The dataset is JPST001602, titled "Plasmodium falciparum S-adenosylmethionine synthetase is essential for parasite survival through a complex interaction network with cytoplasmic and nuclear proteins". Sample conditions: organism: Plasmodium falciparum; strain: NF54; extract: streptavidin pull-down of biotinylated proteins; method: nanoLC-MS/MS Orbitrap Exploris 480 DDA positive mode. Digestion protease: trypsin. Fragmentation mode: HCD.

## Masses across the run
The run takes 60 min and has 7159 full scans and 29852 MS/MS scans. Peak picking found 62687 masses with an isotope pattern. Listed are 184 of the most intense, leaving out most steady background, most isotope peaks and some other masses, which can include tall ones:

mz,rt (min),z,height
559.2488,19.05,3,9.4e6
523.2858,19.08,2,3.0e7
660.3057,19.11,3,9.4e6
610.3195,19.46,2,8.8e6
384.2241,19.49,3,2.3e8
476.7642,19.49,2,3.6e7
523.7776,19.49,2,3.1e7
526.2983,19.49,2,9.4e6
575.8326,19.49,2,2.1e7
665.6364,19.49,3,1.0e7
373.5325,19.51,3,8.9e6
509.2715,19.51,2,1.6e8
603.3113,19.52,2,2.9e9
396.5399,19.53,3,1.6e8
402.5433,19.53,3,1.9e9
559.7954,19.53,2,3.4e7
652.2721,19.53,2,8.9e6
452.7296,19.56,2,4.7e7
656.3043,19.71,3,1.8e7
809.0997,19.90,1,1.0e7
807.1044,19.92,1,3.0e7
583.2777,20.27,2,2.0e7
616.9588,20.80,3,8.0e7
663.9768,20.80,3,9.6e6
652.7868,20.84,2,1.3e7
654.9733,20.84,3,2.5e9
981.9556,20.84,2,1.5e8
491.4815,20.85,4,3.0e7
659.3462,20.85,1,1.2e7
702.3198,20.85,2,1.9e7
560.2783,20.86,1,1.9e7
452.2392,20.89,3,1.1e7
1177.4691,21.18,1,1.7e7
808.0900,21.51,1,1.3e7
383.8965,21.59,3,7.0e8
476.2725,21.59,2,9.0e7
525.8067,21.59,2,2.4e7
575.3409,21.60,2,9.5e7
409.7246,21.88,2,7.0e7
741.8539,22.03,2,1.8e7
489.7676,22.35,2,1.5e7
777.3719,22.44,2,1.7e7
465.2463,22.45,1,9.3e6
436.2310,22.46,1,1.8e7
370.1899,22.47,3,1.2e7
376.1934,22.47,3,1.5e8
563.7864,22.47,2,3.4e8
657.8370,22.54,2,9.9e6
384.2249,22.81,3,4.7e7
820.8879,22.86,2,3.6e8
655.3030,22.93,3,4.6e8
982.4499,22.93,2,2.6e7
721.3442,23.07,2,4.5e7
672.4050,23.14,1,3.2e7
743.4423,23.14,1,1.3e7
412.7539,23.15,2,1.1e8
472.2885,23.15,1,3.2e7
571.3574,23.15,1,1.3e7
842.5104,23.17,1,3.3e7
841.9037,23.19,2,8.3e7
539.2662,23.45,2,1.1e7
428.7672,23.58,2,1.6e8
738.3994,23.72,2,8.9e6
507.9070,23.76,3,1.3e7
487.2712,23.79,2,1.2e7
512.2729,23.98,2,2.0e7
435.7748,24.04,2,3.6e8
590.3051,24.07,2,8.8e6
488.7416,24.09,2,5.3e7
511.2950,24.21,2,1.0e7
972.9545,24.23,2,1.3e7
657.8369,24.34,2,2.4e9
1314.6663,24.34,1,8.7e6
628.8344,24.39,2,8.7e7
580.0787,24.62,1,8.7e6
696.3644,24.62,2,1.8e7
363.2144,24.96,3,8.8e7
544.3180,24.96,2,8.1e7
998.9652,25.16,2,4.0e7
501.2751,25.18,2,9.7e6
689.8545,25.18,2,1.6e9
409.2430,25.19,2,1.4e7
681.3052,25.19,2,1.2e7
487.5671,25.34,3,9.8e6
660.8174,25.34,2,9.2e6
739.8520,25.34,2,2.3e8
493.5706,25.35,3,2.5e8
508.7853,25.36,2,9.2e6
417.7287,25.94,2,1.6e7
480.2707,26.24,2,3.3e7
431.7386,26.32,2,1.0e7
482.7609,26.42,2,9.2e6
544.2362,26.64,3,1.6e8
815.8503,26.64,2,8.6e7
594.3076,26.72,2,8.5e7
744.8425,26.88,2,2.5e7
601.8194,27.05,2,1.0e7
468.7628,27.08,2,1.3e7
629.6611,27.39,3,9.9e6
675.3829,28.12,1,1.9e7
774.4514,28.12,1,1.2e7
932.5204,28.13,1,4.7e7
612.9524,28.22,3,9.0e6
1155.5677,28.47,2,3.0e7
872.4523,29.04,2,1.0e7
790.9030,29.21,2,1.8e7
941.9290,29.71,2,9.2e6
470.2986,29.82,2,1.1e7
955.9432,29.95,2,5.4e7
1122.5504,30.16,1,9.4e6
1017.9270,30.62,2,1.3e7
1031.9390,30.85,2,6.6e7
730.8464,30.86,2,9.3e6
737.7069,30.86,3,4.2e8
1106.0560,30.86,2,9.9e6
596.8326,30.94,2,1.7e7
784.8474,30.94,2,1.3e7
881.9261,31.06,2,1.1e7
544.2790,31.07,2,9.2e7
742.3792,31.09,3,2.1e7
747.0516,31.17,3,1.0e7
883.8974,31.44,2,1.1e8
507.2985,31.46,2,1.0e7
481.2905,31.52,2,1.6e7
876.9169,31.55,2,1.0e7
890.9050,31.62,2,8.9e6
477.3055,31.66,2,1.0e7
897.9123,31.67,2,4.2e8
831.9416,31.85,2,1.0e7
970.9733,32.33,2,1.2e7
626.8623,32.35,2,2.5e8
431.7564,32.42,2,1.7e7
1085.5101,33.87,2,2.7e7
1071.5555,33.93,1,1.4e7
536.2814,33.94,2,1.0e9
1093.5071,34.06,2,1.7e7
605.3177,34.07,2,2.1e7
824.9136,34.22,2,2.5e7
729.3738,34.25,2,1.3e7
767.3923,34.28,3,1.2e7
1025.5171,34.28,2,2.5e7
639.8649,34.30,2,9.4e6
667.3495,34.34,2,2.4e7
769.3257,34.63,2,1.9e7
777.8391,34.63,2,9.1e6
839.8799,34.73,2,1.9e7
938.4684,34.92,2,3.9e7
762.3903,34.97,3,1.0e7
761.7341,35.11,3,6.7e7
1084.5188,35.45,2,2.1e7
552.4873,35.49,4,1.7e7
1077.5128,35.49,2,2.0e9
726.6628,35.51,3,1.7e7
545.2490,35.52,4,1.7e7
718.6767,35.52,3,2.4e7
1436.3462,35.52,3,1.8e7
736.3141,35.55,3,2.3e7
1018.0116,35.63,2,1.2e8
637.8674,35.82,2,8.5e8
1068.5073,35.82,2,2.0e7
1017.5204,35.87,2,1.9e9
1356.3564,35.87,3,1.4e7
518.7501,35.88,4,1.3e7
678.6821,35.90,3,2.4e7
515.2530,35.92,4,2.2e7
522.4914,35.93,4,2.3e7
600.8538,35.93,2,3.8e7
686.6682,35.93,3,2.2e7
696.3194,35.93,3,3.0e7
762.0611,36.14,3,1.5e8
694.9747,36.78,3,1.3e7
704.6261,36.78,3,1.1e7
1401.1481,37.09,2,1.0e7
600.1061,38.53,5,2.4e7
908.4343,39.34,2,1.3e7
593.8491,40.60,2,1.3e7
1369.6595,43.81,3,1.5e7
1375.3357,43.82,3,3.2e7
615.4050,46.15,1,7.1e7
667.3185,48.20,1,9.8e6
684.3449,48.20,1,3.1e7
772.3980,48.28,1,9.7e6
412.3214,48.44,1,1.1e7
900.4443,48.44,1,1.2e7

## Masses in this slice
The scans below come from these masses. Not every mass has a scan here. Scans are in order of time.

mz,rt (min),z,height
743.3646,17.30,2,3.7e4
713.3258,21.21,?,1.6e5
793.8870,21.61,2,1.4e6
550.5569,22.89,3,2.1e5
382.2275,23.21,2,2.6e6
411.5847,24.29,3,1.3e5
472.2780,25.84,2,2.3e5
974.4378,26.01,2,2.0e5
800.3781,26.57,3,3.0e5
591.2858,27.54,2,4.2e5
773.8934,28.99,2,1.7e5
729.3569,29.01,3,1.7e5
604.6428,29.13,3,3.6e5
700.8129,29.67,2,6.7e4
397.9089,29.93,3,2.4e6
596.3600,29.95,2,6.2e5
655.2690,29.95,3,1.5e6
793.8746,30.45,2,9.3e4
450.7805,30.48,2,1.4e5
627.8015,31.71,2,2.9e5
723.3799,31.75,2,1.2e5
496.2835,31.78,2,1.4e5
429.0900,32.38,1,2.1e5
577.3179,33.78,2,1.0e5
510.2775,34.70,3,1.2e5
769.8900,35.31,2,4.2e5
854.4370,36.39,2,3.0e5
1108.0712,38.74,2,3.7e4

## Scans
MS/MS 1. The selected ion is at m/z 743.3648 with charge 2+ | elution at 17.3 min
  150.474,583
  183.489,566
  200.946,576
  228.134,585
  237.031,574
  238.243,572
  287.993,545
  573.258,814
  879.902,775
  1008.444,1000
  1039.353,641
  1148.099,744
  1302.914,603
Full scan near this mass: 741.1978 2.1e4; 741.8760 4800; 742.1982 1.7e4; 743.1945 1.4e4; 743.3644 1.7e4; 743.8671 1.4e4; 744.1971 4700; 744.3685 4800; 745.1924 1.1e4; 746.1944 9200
Interpretation: NIIHGSDSVESAEK - 0.60
Peak labels: 1008.444 y10, 573.258 y11++, 228.134 b2

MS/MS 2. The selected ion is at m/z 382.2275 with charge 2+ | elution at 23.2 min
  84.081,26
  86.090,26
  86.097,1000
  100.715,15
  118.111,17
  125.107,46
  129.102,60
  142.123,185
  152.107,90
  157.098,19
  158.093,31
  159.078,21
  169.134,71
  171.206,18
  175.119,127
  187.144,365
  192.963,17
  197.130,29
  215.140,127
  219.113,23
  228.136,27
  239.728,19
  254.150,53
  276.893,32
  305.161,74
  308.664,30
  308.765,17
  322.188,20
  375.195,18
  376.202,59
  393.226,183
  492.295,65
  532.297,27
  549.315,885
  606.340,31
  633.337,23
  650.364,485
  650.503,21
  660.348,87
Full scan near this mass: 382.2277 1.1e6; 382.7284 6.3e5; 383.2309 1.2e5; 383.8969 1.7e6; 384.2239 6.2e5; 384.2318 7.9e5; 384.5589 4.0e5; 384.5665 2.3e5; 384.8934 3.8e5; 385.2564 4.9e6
Interpretation: LTGVAFR - 0.99
Peak labels: 86.097 L/I immonium, 549.315 y5, 650.364 y6, 187.144 a2, 393.226 y3, 175.119 y1, 215.140 b2, 305.161 y2-NH3, 492.295 y4, 129.102 int(GV-CO), 376.202 y3-NH3, 254.150 b3-H2O, 158.093 y1-NH3, 197.130 b2-H2O, 228.136 int(GVA), 219.113 int(AF), 633.337 y6-NH3, 159.078 int(TG), 322.188 y2, 157.098 int(GV)

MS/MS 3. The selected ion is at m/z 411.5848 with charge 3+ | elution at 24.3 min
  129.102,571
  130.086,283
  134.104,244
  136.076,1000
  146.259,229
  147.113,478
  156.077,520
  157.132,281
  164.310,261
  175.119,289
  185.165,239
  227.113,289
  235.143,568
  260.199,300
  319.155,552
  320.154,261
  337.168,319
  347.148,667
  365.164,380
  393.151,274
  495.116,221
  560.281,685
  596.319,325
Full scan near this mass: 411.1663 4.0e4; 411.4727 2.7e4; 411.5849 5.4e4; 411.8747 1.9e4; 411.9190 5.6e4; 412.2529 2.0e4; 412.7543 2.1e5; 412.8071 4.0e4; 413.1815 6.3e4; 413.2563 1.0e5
Interpretation: no peptide assigned

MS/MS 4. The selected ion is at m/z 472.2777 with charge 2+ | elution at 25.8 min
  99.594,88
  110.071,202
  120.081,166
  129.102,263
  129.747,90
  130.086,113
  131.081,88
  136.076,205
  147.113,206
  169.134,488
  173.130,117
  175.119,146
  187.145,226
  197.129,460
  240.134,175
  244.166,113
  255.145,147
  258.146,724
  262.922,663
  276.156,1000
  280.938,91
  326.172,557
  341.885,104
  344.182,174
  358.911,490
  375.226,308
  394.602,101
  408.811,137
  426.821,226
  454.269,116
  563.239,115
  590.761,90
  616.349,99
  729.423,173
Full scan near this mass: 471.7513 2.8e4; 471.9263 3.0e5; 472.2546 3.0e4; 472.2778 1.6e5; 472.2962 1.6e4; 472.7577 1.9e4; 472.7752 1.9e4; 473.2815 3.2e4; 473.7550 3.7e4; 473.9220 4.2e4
Interpretation: none found

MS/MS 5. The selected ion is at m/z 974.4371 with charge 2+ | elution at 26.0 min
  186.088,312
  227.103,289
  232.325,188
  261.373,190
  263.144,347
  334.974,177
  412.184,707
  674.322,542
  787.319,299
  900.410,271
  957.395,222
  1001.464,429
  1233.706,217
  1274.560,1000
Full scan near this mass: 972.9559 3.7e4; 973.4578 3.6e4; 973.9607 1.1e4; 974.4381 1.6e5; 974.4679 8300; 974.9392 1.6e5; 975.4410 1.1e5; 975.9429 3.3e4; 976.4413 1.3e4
Interpretation: NADNKEDLTSADPEGQIM - 0.90
Peak labels: 1274.560 b12, 412.184 int(PEGQ), 674.322 y6, 1001.464 b9, 263.144 y2, 186.088 b2, 787.319 b7, 227.103 int(PE), 900.410 b8

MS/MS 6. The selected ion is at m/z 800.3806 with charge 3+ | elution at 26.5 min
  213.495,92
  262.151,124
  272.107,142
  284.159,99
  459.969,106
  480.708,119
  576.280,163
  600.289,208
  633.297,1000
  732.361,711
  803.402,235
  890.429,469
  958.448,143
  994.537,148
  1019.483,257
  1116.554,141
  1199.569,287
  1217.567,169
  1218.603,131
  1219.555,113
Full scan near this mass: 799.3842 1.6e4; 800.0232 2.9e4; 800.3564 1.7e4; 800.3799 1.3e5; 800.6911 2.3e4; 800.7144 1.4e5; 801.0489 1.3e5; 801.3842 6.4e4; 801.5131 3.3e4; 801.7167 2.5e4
Interpretation: no reliable match

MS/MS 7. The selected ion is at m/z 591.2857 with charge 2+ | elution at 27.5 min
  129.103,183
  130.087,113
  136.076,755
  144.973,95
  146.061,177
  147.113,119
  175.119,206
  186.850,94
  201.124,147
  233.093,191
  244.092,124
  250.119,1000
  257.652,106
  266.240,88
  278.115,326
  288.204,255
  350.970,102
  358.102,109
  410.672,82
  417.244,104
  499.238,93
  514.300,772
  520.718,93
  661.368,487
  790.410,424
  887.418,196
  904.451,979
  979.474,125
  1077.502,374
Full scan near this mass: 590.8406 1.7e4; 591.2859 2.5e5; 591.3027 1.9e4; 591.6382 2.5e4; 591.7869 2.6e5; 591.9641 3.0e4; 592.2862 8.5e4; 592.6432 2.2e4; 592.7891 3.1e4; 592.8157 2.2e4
Interpretation: NYNEFPELR - 0.99
Peak labels: 250.119 a2, 904.451 y7, 514.300 y4, 136.076 Y immonium, 661.368 y5, 790.410 y6, 278.115 b2, 288.204 y2, 175.119 y1, 887.418 y7-NH3, 244.092 int(NE), 257.652 y4++, 417.244 y3

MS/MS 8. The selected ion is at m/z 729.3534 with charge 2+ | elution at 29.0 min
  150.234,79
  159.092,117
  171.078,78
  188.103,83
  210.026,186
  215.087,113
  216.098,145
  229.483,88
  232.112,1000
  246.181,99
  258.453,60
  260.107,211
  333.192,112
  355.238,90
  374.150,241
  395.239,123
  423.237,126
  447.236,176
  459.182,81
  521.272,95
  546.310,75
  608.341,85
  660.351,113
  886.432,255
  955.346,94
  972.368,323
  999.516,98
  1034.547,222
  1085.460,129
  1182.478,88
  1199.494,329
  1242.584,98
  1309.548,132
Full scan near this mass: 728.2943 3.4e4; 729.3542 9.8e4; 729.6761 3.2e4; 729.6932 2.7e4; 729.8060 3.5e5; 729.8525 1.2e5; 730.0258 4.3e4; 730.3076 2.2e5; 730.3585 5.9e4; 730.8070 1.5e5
Interpretation: NTNEIYDFNSLK - 0.90
Peak labels: 886.432 y7, 216.098 b2, 999.516 y8, 608.341 y5, 188.103 a2, 459.182 b4

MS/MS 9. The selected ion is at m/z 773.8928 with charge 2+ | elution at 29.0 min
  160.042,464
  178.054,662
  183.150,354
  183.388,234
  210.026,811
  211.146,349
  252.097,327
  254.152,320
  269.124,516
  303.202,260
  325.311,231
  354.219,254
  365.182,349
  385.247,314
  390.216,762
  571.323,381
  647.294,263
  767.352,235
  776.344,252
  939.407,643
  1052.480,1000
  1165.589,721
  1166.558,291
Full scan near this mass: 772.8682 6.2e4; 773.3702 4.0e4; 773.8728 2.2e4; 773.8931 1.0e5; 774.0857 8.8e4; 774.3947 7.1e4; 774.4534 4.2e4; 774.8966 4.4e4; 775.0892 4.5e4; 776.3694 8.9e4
Interpretation: NGPLIIYENDN(+0.98)GVK - 0.90; else NGPLIIYEN(+0.98)DNGVK - 0.10
The doubt is over which residue is modified.
Peak labels for the leading candidate: 1052.480 y9, 1165.589 y10, 939.407 y8, 269.124 b3, 183.150 int(PL-CO), 365.182 b4-NH3, 211.146 int(PL), 252.097 b3-NH3, 647.294 y6, 303.202 y3, 776.344 y7

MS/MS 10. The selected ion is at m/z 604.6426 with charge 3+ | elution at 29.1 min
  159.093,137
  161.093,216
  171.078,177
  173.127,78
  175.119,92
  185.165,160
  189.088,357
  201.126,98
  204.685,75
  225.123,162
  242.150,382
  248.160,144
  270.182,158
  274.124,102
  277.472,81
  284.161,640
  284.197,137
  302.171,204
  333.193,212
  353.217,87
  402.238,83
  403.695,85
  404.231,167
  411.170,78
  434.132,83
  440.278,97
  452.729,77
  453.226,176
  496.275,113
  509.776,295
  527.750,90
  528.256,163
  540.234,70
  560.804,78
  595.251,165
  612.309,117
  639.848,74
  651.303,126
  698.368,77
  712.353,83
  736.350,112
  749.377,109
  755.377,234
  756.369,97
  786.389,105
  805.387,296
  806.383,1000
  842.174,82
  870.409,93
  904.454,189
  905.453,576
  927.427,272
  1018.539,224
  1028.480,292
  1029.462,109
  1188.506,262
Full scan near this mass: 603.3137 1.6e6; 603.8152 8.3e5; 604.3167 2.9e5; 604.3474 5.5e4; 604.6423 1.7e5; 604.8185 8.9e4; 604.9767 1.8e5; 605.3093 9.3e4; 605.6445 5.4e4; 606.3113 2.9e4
Interpretation: IQVGLLC(+57.02)TGDGGLSHER - 0.99
Peak labels: 242.150 b2, 1028.480 y10, 927.427 y9, 1188.506 y11, 755.377 y7, 528.256 y4, 225.123 b2-NH3, 270.182 int(VGL), 284.197 int(GLL), 651.303 y12++, 736.350 y14++, 870.409 y8, 175.119 y1, 434.132 int(C(+57.02)TGD), 698.368 y6
Probable second peptide in the scan: STLVGHDTFTK/2 at m/z 603.31, with 189.088 b2, 248.160 y2, 302.171 b3, 496.275 y4, 805.387 y7, 904.454 y8

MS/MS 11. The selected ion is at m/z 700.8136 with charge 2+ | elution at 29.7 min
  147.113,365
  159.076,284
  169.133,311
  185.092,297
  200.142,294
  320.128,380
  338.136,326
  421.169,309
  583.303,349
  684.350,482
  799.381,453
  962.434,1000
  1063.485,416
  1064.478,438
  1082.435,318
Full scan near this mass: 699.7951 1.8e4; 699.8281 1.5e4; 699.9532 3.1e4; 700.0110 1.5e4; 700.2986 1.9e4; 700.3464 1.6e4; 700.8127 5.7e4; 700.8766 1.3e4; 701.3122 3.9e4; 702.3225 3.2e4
Interpretation: SSYTYDTFFNR - 0.99
Peak labels: 962.434 y7, 684.350 y5, 799.381 y6, 1063.485 y8, 320.128 b3-H2O, 583.303 y4, 338.136 b3, 421.169 b4-H2O

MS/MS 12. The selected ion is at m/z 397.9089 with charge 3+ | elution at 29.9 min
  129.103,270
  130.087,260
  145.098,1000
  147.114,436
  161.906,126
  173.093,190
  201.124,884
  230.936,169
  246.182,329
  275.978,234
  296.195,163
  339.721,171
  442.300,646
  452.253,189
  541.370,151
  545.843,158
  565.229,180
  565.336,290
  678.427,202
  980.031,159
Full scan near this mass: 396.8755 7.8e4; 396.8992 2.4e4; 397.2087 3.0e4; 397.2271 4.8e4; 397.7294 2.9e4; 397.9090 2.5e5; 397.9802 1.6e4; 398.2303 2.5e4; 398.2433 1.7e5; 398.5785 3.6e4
Interpretation: TADLLHVPVVK - 0.99
Peak labels: 145.098 a2, 442.300 y4, 147.114 y1, 246.182 y2, 129.103 y1-H2O, 130.087 y1-NH3, 678.427 y6, 173.093 b2, 339.721 y6++, 545.843 y10++, 541.370 y5

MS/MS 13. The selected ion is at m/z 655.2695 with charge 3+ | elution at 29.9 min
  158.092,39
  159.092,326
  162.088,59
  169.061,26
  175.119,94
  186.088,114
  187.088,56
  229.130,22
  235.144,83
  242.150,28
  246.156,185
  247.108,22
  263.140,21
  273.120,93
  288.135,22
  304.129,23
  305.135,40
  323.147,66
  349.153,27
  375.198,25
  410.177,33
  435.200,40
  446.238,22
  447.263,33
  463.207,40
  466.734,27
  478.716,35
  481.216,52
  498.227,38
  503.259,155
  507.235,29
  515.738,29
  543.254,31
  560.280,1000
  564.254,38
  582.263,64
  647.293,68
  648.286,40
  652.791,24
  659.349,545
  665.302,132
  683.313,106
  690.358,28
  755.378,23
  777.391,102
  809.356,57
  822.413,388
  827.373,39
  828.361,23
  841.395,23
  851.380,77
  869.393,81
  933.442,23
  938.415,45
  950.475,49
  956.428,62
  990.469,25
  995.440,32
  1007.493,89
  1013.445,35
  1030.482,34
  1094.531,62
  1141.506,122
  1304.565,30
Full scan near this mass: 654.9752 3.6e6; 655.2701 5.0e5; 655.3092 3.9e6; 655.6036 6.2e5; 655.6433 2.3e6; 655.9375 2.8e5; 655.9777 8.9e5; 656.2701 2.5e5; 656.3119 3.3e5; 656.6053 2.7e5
Interpretation: no reliable match
Several fragments fit a peptide of similar m/z: NAHSATTWSGQYVGGAEAR/3 at m/z 654.98, with 175.119 y1, 186.088 b2, 246.156 y2, 323.147 b3, 375.198 y3, 410.177 b4, 446.238 y4, 481.216 b5, 503.259 y5, 560.280 y6, 582.263 b6, 659.349 y7, 683.313 b7, 822.413 y8, 869.393 b8, 950.475 y9, 956.428 b9, 1007.493 y10, 1013.445 b10, 1141.506 b11, 1304.565 b12

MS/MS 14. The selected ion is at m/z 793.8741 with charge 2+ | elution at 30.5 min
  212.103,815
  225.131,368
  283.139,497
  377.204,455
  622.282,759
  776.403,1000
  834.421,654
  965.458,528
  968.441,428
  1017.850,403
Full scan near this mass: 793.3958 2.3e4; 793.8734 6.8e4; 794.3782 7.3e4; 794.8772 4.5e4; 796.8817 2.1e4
Interpretation: (-17.03)-QDLPNAMSAAEVTEK - 0.60
Peak labels: 212.103 int(PN), 622.282 b6, 834.421 y8, 965.458 y9, 283.139 int(PNA), 377.204 y3

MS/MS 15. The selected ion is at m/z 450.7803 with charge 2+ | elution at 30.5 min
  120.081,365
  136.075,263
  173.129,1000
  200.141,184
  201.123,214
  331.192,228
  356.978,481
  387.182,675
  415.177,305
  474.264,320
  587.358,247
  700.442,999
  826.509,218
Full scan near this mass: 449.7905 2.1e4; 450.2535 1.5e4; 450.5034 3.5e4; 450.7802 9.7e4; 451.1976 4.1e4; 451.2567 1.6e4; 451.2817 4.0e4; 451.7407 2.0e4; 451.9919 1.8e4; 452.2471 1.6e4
Interpretation: SILIEGLR - 0.90
Peak labels: 173.129 a2, 700.442 y6, 474.264 y4, 587.358 y5, 201.123 b2

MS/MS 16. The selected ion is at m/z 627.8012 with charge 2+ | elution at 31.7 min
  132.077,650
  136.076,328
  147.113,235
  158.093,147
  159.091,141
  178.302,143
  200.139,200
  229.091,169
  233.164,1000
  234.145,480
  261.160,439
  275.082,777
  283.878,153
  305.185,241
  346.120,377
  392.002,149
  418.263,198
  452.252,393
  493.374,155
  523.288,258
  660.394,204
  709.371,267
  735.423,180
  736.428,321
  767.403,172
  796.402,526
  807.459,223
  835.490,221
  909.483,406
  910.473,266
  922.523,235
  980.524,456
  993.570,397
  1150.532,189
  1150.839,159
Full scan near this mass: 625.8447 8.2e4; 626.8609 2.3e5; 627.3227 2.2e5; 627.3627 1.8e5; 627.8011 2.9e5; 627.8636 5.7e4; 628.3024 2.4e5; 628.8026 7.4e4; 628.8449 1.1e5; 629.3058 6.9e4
Interpretation: NC(+57.02)ALSWAFASK - 0.99
Peak labels: 275.082 b2, 796.402 y7, 234.145 y2, 980.524 y9, 909.483 y8, 452.252 y4, 346.120 b3, 709.371 y6, 523.288 y5, 305.185 y3, 147.113 y1, 159.091 W immonium

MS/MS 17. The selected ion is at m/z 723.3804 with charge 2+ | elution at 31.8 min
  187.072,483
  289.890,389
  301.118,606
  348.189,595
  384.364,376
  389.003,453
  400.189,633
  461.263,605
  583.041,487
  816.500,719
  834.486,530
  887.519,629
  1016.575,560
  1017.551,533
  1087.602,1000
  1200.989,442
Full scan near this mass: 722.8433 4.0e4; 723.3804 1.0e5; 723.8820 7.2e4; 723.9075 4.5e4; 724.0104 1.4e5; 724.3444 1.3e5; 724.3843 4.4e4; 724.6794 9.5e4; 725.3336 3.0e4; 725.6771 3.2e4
Interpretation: ADATAEAIEIISNK - 0.90
Peak labels: 1087.602 y10, 887.519 y8, 348.189 y3, 1016.575 y9, 187.072 b2

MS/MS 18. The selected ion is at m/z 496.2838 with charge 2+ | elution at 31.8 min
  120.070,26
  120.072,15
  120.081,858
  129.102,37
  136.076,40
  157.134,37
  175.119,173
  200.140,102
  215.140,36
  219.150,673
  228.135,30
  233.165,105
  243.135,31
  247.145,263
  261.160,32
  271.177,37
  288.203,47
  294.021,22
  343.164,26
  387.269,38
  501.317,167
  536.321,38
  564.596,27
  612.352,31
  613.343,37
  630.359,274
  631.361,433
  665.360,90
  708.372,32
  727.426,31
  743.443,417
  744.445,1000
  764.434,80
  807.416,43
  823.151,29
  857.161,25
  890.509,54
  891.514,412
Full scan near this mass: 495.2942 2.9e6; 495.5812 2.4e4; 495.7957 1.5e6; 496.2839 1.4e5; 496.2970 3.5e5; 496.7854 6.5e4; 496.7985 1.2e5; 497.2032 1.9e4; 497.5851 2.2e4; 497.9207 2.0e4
Interpretation: TFLENIVR - 0.95; else TFLENVIR - 0.05
Two adjacent residues could be the other way round.
Peak labels for the leading candidate: 120.081 F immonium, 743.443 y6, 630.359 y5, 175.119 y1, 501.317 y4, 890.509 y7, 387.269 y3, 612.352 y5-H2O

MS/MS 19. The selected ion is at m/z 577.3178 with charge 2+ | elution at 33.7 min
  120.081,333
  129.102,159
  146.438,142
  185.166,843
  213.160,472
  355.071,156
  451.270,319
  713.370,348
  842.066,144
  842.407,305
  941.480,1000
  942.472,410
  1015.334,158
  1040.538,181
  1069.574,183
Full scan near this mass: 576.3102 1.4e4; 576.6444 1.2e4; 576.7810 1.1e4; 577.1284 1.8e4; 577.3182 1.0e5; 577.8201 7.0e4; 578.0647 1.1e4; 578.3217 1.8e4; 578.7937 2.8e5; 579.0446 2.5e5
Interpretation: IVVEFDYIR - 0.99
Peak labels: 941.480 y7, 185.166 a2, 213.160 b2, 713.370 y5, 120.081 F immonium, 451.270 y3, 842.407 y6, 1040.538 y8

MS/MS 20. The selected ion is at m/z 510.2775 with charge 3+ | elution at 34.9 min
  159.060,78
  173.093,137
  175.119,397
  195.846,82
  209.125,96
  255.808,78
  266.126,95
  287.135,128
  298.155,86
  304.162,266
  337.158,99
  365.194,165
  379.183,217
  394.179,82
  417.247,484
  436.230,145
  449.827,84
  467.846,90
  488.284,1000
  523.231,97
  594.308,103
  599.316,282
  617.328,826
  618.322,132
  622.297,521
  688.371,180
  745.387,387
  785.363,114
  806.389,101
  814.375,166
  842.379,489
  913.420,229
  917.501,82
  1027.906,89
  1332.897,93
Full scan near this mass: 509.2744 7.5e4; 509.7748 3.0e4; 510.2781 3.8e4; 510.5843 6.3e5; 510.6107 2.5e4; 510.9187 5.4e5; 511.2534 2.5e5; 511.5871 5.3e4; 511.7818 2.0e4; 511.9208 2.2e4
Interpretation: HFISAEEVKAIER - 0.80
Peak labels: 488.284 y4, 417.247 y3, 175.119 y1, 304.162 y2, 814.375 b7, 287.135 y2-NH3, 209.125 y3++

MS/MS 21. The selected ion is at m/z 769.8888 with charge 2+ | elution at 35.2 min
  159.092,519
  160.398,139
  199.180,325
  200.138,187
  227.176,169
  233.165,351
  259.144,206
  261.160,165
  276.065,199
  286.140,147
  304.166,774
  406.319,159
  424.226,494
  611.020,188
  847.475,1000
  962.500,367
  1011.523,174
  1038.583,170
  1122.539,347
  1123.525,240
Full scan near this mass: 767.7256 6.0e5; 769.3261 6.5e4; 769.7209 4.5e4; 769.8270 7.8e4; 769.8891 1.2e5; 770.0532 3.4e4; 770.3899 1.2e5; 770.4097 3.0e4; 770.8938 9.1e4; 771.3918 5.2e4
Interpretation: GVFLC(+57.02)DPLNVNYK - 0.90
Peak labels: 847.475 y7, 304.166 b3, 424.226 y3, 962.500 y8, 233.165 int(FL-CO), 1122.539 y9, 276.065 int(C(+57.02)D), 261.160 int(FL)

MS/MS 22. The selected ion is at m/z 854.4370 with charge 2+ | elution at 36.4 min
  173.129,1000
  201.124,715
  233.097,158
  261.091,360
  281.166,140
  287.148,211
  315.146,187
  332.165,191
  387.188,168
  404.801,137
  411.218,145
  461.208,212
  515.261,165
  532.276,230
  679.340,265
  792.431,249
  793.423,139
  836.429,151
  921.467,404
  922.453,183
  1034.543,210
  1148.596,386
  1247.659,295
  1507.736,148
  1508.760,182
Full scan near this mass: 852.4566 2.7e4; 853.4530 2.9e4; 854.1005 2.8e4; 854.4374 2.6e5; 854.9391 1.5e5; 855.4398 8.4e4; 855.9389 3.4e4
Interpretation: TVMEVNLELFQQEK - 0.99
Peak labels: 173.129 a2, 201.124 b2, 921.467 y7, 1148.596 y9, 261.091 int(ME), 1247.659 y10, 679.340 y5, 792.431 y6, 532.276 y4, 461.208 b4, 1034.543 y8, 332.165 b3, 387.188 y3-NH3, 233.097 int(ME-CO), 1507.736 y12

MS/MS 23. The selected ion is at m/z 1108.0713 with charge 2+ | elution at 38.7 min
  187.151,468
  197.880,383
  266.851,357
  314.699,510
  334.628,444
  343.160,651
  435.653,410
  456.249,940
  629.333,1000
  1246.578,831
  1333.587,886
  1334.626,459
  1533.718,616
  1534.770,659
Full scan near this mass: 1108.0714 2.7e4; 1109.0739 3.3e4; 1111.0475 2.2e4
Interpretation: ILNDILSISSEC(+57.02)IQPDELR - 0.90
Peak labels: 629.333 y5, 456.249 b4, 1333.587 y11, 1246.578 y10, 343.160 int(LND), 1533.718 y13

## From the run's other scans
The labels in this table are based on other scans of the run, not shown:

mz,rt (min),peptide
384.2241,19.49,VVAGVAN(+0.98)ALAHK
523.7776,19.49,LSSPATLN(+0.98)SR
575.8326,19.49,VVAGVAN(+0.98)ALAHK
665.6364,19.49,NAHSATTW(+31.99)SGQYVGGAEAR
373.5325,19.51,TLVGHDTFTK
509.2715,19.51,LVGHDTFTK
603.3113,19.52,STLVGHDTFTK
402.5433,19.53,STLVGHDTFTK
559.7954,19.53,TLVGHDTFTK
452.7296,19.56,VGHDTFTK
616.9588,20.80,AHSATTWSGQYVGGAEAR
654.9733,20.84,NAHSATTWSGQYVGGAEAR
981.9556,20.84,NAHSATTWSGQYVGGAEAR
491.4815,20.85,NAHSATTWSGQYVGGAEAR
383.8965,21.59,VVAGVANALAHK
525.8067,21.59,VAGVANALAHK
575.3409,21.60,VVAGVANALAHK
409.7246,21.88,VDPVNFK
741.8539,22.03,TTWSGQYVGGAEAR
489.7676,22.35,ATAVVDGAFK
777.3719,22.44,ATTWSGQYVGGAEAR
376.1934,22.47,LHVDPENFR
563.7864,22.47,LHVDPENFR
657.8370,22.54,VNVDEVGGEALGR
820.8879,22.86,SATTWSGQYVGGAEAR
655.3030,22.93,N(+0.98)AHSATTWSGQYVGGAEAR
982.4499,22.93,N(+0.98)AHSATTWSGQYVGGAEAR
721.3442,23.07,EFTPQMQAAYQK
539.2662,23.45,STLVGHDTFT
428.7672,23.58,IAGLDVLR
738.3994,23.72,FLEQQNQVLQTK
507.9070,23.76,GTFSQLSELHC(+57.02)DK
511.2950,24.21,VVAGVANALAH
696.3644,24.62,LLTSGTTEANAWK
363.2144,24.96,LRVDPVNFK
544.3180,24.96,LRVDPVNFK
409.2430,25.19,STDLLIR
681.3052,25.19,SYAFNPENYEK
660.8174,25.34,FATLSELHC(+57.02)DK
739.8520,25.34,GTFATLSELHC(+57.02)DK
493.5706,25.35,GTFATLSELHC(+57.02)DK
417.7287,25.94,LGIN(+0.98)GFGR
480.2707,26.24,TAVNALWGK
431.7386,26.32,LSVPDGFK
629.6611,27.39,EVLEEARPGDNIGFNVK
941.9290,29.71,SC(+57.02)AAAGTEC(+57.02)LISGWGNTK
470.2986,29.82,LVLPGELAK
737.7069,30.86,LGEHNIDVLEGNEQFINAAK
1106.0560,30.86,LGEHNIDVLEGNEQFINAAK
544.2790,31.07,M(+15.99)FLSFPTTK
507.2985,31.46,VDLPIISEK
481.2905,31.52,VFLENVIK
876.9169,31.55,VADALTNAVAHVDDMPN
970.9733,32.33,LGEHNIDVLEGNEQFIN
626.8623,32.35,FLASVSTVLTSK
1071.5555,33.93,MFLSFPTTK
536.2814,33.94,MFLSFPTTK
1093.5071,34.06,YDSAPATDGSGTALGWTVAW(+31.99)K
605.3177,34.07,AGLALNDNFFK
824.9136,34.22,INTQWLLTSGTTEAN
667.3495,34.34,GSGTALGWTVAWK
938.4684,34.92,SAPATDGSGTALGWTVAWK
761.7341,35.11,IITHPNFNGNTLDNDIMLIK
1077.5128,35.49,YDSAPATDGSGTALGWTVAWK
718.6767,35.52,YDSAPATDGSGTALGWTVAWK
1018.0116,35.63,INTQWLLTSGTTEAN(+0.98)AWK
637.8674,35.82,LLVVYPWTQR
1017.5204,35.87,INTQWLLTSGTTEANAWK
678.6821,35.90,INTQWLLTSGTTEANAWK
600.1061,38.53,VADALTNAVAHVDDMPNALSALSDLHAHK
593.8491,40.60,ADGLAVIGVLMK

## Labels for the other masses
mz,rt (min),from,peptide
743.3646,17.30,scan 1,NIIHGSDSVESAEK (uncertain)
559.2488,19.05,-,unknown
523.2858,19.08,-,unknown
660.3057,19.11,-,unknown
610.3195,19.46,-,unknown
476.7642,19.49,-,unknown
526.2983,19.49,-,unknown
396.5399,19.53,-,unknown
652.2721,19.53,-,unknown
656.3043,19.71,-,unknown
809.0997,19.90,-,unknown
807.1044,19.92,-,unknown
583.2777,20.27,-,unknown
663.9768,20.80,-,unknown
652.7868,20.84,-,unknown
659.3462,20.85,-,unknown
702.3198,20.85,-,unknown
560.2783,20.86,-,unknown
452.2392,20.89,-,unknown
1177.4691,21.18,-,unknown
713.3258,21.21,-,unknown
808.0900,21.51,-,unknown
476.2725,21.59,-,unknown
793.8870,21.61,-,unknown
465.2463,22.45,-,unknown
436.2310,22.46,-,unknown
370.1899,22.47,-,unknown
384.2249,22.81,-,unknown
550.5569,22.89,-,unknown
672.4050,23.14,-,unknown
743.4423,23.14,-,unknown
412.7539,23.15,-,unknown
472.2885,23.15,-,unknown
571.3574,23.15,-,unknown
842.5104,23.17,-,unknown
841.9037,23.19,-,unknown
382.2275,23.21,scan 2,LTGVAFR
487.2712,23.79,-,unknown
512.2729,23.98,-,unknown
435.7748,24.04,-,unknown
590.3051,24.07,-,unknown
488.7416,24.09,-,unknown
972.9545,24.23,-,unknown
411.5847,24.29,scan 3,unknown
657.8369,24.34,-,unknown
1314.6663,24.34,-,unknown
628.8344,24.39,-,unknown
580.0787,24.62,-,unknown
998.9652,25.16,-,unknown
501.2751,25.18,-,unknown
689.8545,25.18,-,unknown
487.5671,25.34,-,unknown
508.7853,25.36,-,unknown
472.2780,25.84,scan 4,unknown
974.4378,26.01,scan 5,NADNKEDLTSADPEGQIM
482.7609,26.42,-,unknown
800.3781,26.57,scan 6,unknown
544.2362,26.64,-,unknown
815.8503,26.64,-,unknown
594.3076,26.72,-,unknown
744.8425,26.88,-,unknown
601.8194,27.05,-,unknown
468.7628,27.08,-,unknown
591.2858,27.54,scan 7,NYNEFPELR
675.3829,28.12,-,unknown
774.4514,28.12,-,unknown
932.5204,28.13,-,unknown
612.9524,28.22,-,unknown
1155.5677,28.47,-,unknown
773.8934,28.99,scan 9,NGPLIIYENDN(+0.98)GVK (site uncertain)
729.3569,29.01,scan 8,NTNEIYDFNSLK
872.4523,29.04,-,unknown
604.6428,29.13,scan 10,IQVGLLC(+57.02)TGDGGLSHER
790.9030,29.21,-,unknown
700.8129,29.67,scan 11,SSYTYDTFFNR
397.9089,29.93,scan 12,TADLLHVPVVK
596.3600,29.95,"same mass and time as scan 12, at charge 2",TADLLHVPVVK
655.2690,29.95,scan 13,unknown
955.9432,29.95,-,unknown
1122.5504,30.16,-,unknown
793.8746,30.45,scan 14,(-17.03)-QDLPNAMSAAEVTEK (uncertain)
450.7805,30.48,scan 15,SILIEGLR
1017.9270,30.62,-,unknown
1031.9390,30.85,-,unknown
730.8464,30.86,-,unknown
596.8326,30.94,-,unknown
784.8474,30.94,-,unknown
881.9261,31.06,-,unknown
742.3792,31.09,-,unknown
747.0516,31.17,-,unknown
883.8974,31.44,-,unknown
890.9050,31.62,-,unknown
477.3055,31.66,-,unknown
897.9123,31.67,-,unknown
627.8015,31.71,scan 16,NC(+57.02)ALSWAFASK
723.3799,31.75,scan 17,ADATAEAIEIISNK
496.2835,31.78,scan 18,TFLENIVR
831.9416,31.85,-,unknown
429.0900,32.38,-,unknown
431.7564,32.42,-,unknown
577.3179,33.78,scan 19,IVVEFDYIR
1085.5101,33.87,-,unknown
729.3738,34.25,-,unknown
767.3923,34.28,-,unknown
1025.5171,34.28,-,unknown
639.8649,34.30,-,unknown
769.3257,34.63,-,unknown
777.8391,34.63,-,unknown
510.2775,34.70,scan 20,HFISAEEVKAIER (uncertain)
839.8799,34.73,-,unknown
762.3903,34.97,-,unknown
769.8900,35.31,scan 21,GVFLC(+57.02)DPLNVNYK
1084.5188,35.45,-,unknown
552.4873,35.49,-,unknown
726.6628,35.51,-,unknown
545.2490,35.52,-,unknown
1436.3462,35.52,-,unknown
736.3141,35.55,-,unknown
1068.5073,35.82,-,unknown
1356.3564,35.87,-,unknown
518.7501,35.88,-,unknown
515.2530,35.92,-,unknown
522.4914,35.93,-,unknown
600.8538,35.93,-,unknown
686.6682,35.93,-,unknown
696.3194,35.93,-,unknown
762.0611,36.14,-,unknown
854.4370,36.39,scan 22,TVMEVNLELFQQEK
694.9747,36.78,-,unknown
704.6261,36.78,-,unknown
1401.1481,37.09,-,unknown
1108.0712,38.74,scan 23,ILNDILSISSEC(+57.02)IQPDELR
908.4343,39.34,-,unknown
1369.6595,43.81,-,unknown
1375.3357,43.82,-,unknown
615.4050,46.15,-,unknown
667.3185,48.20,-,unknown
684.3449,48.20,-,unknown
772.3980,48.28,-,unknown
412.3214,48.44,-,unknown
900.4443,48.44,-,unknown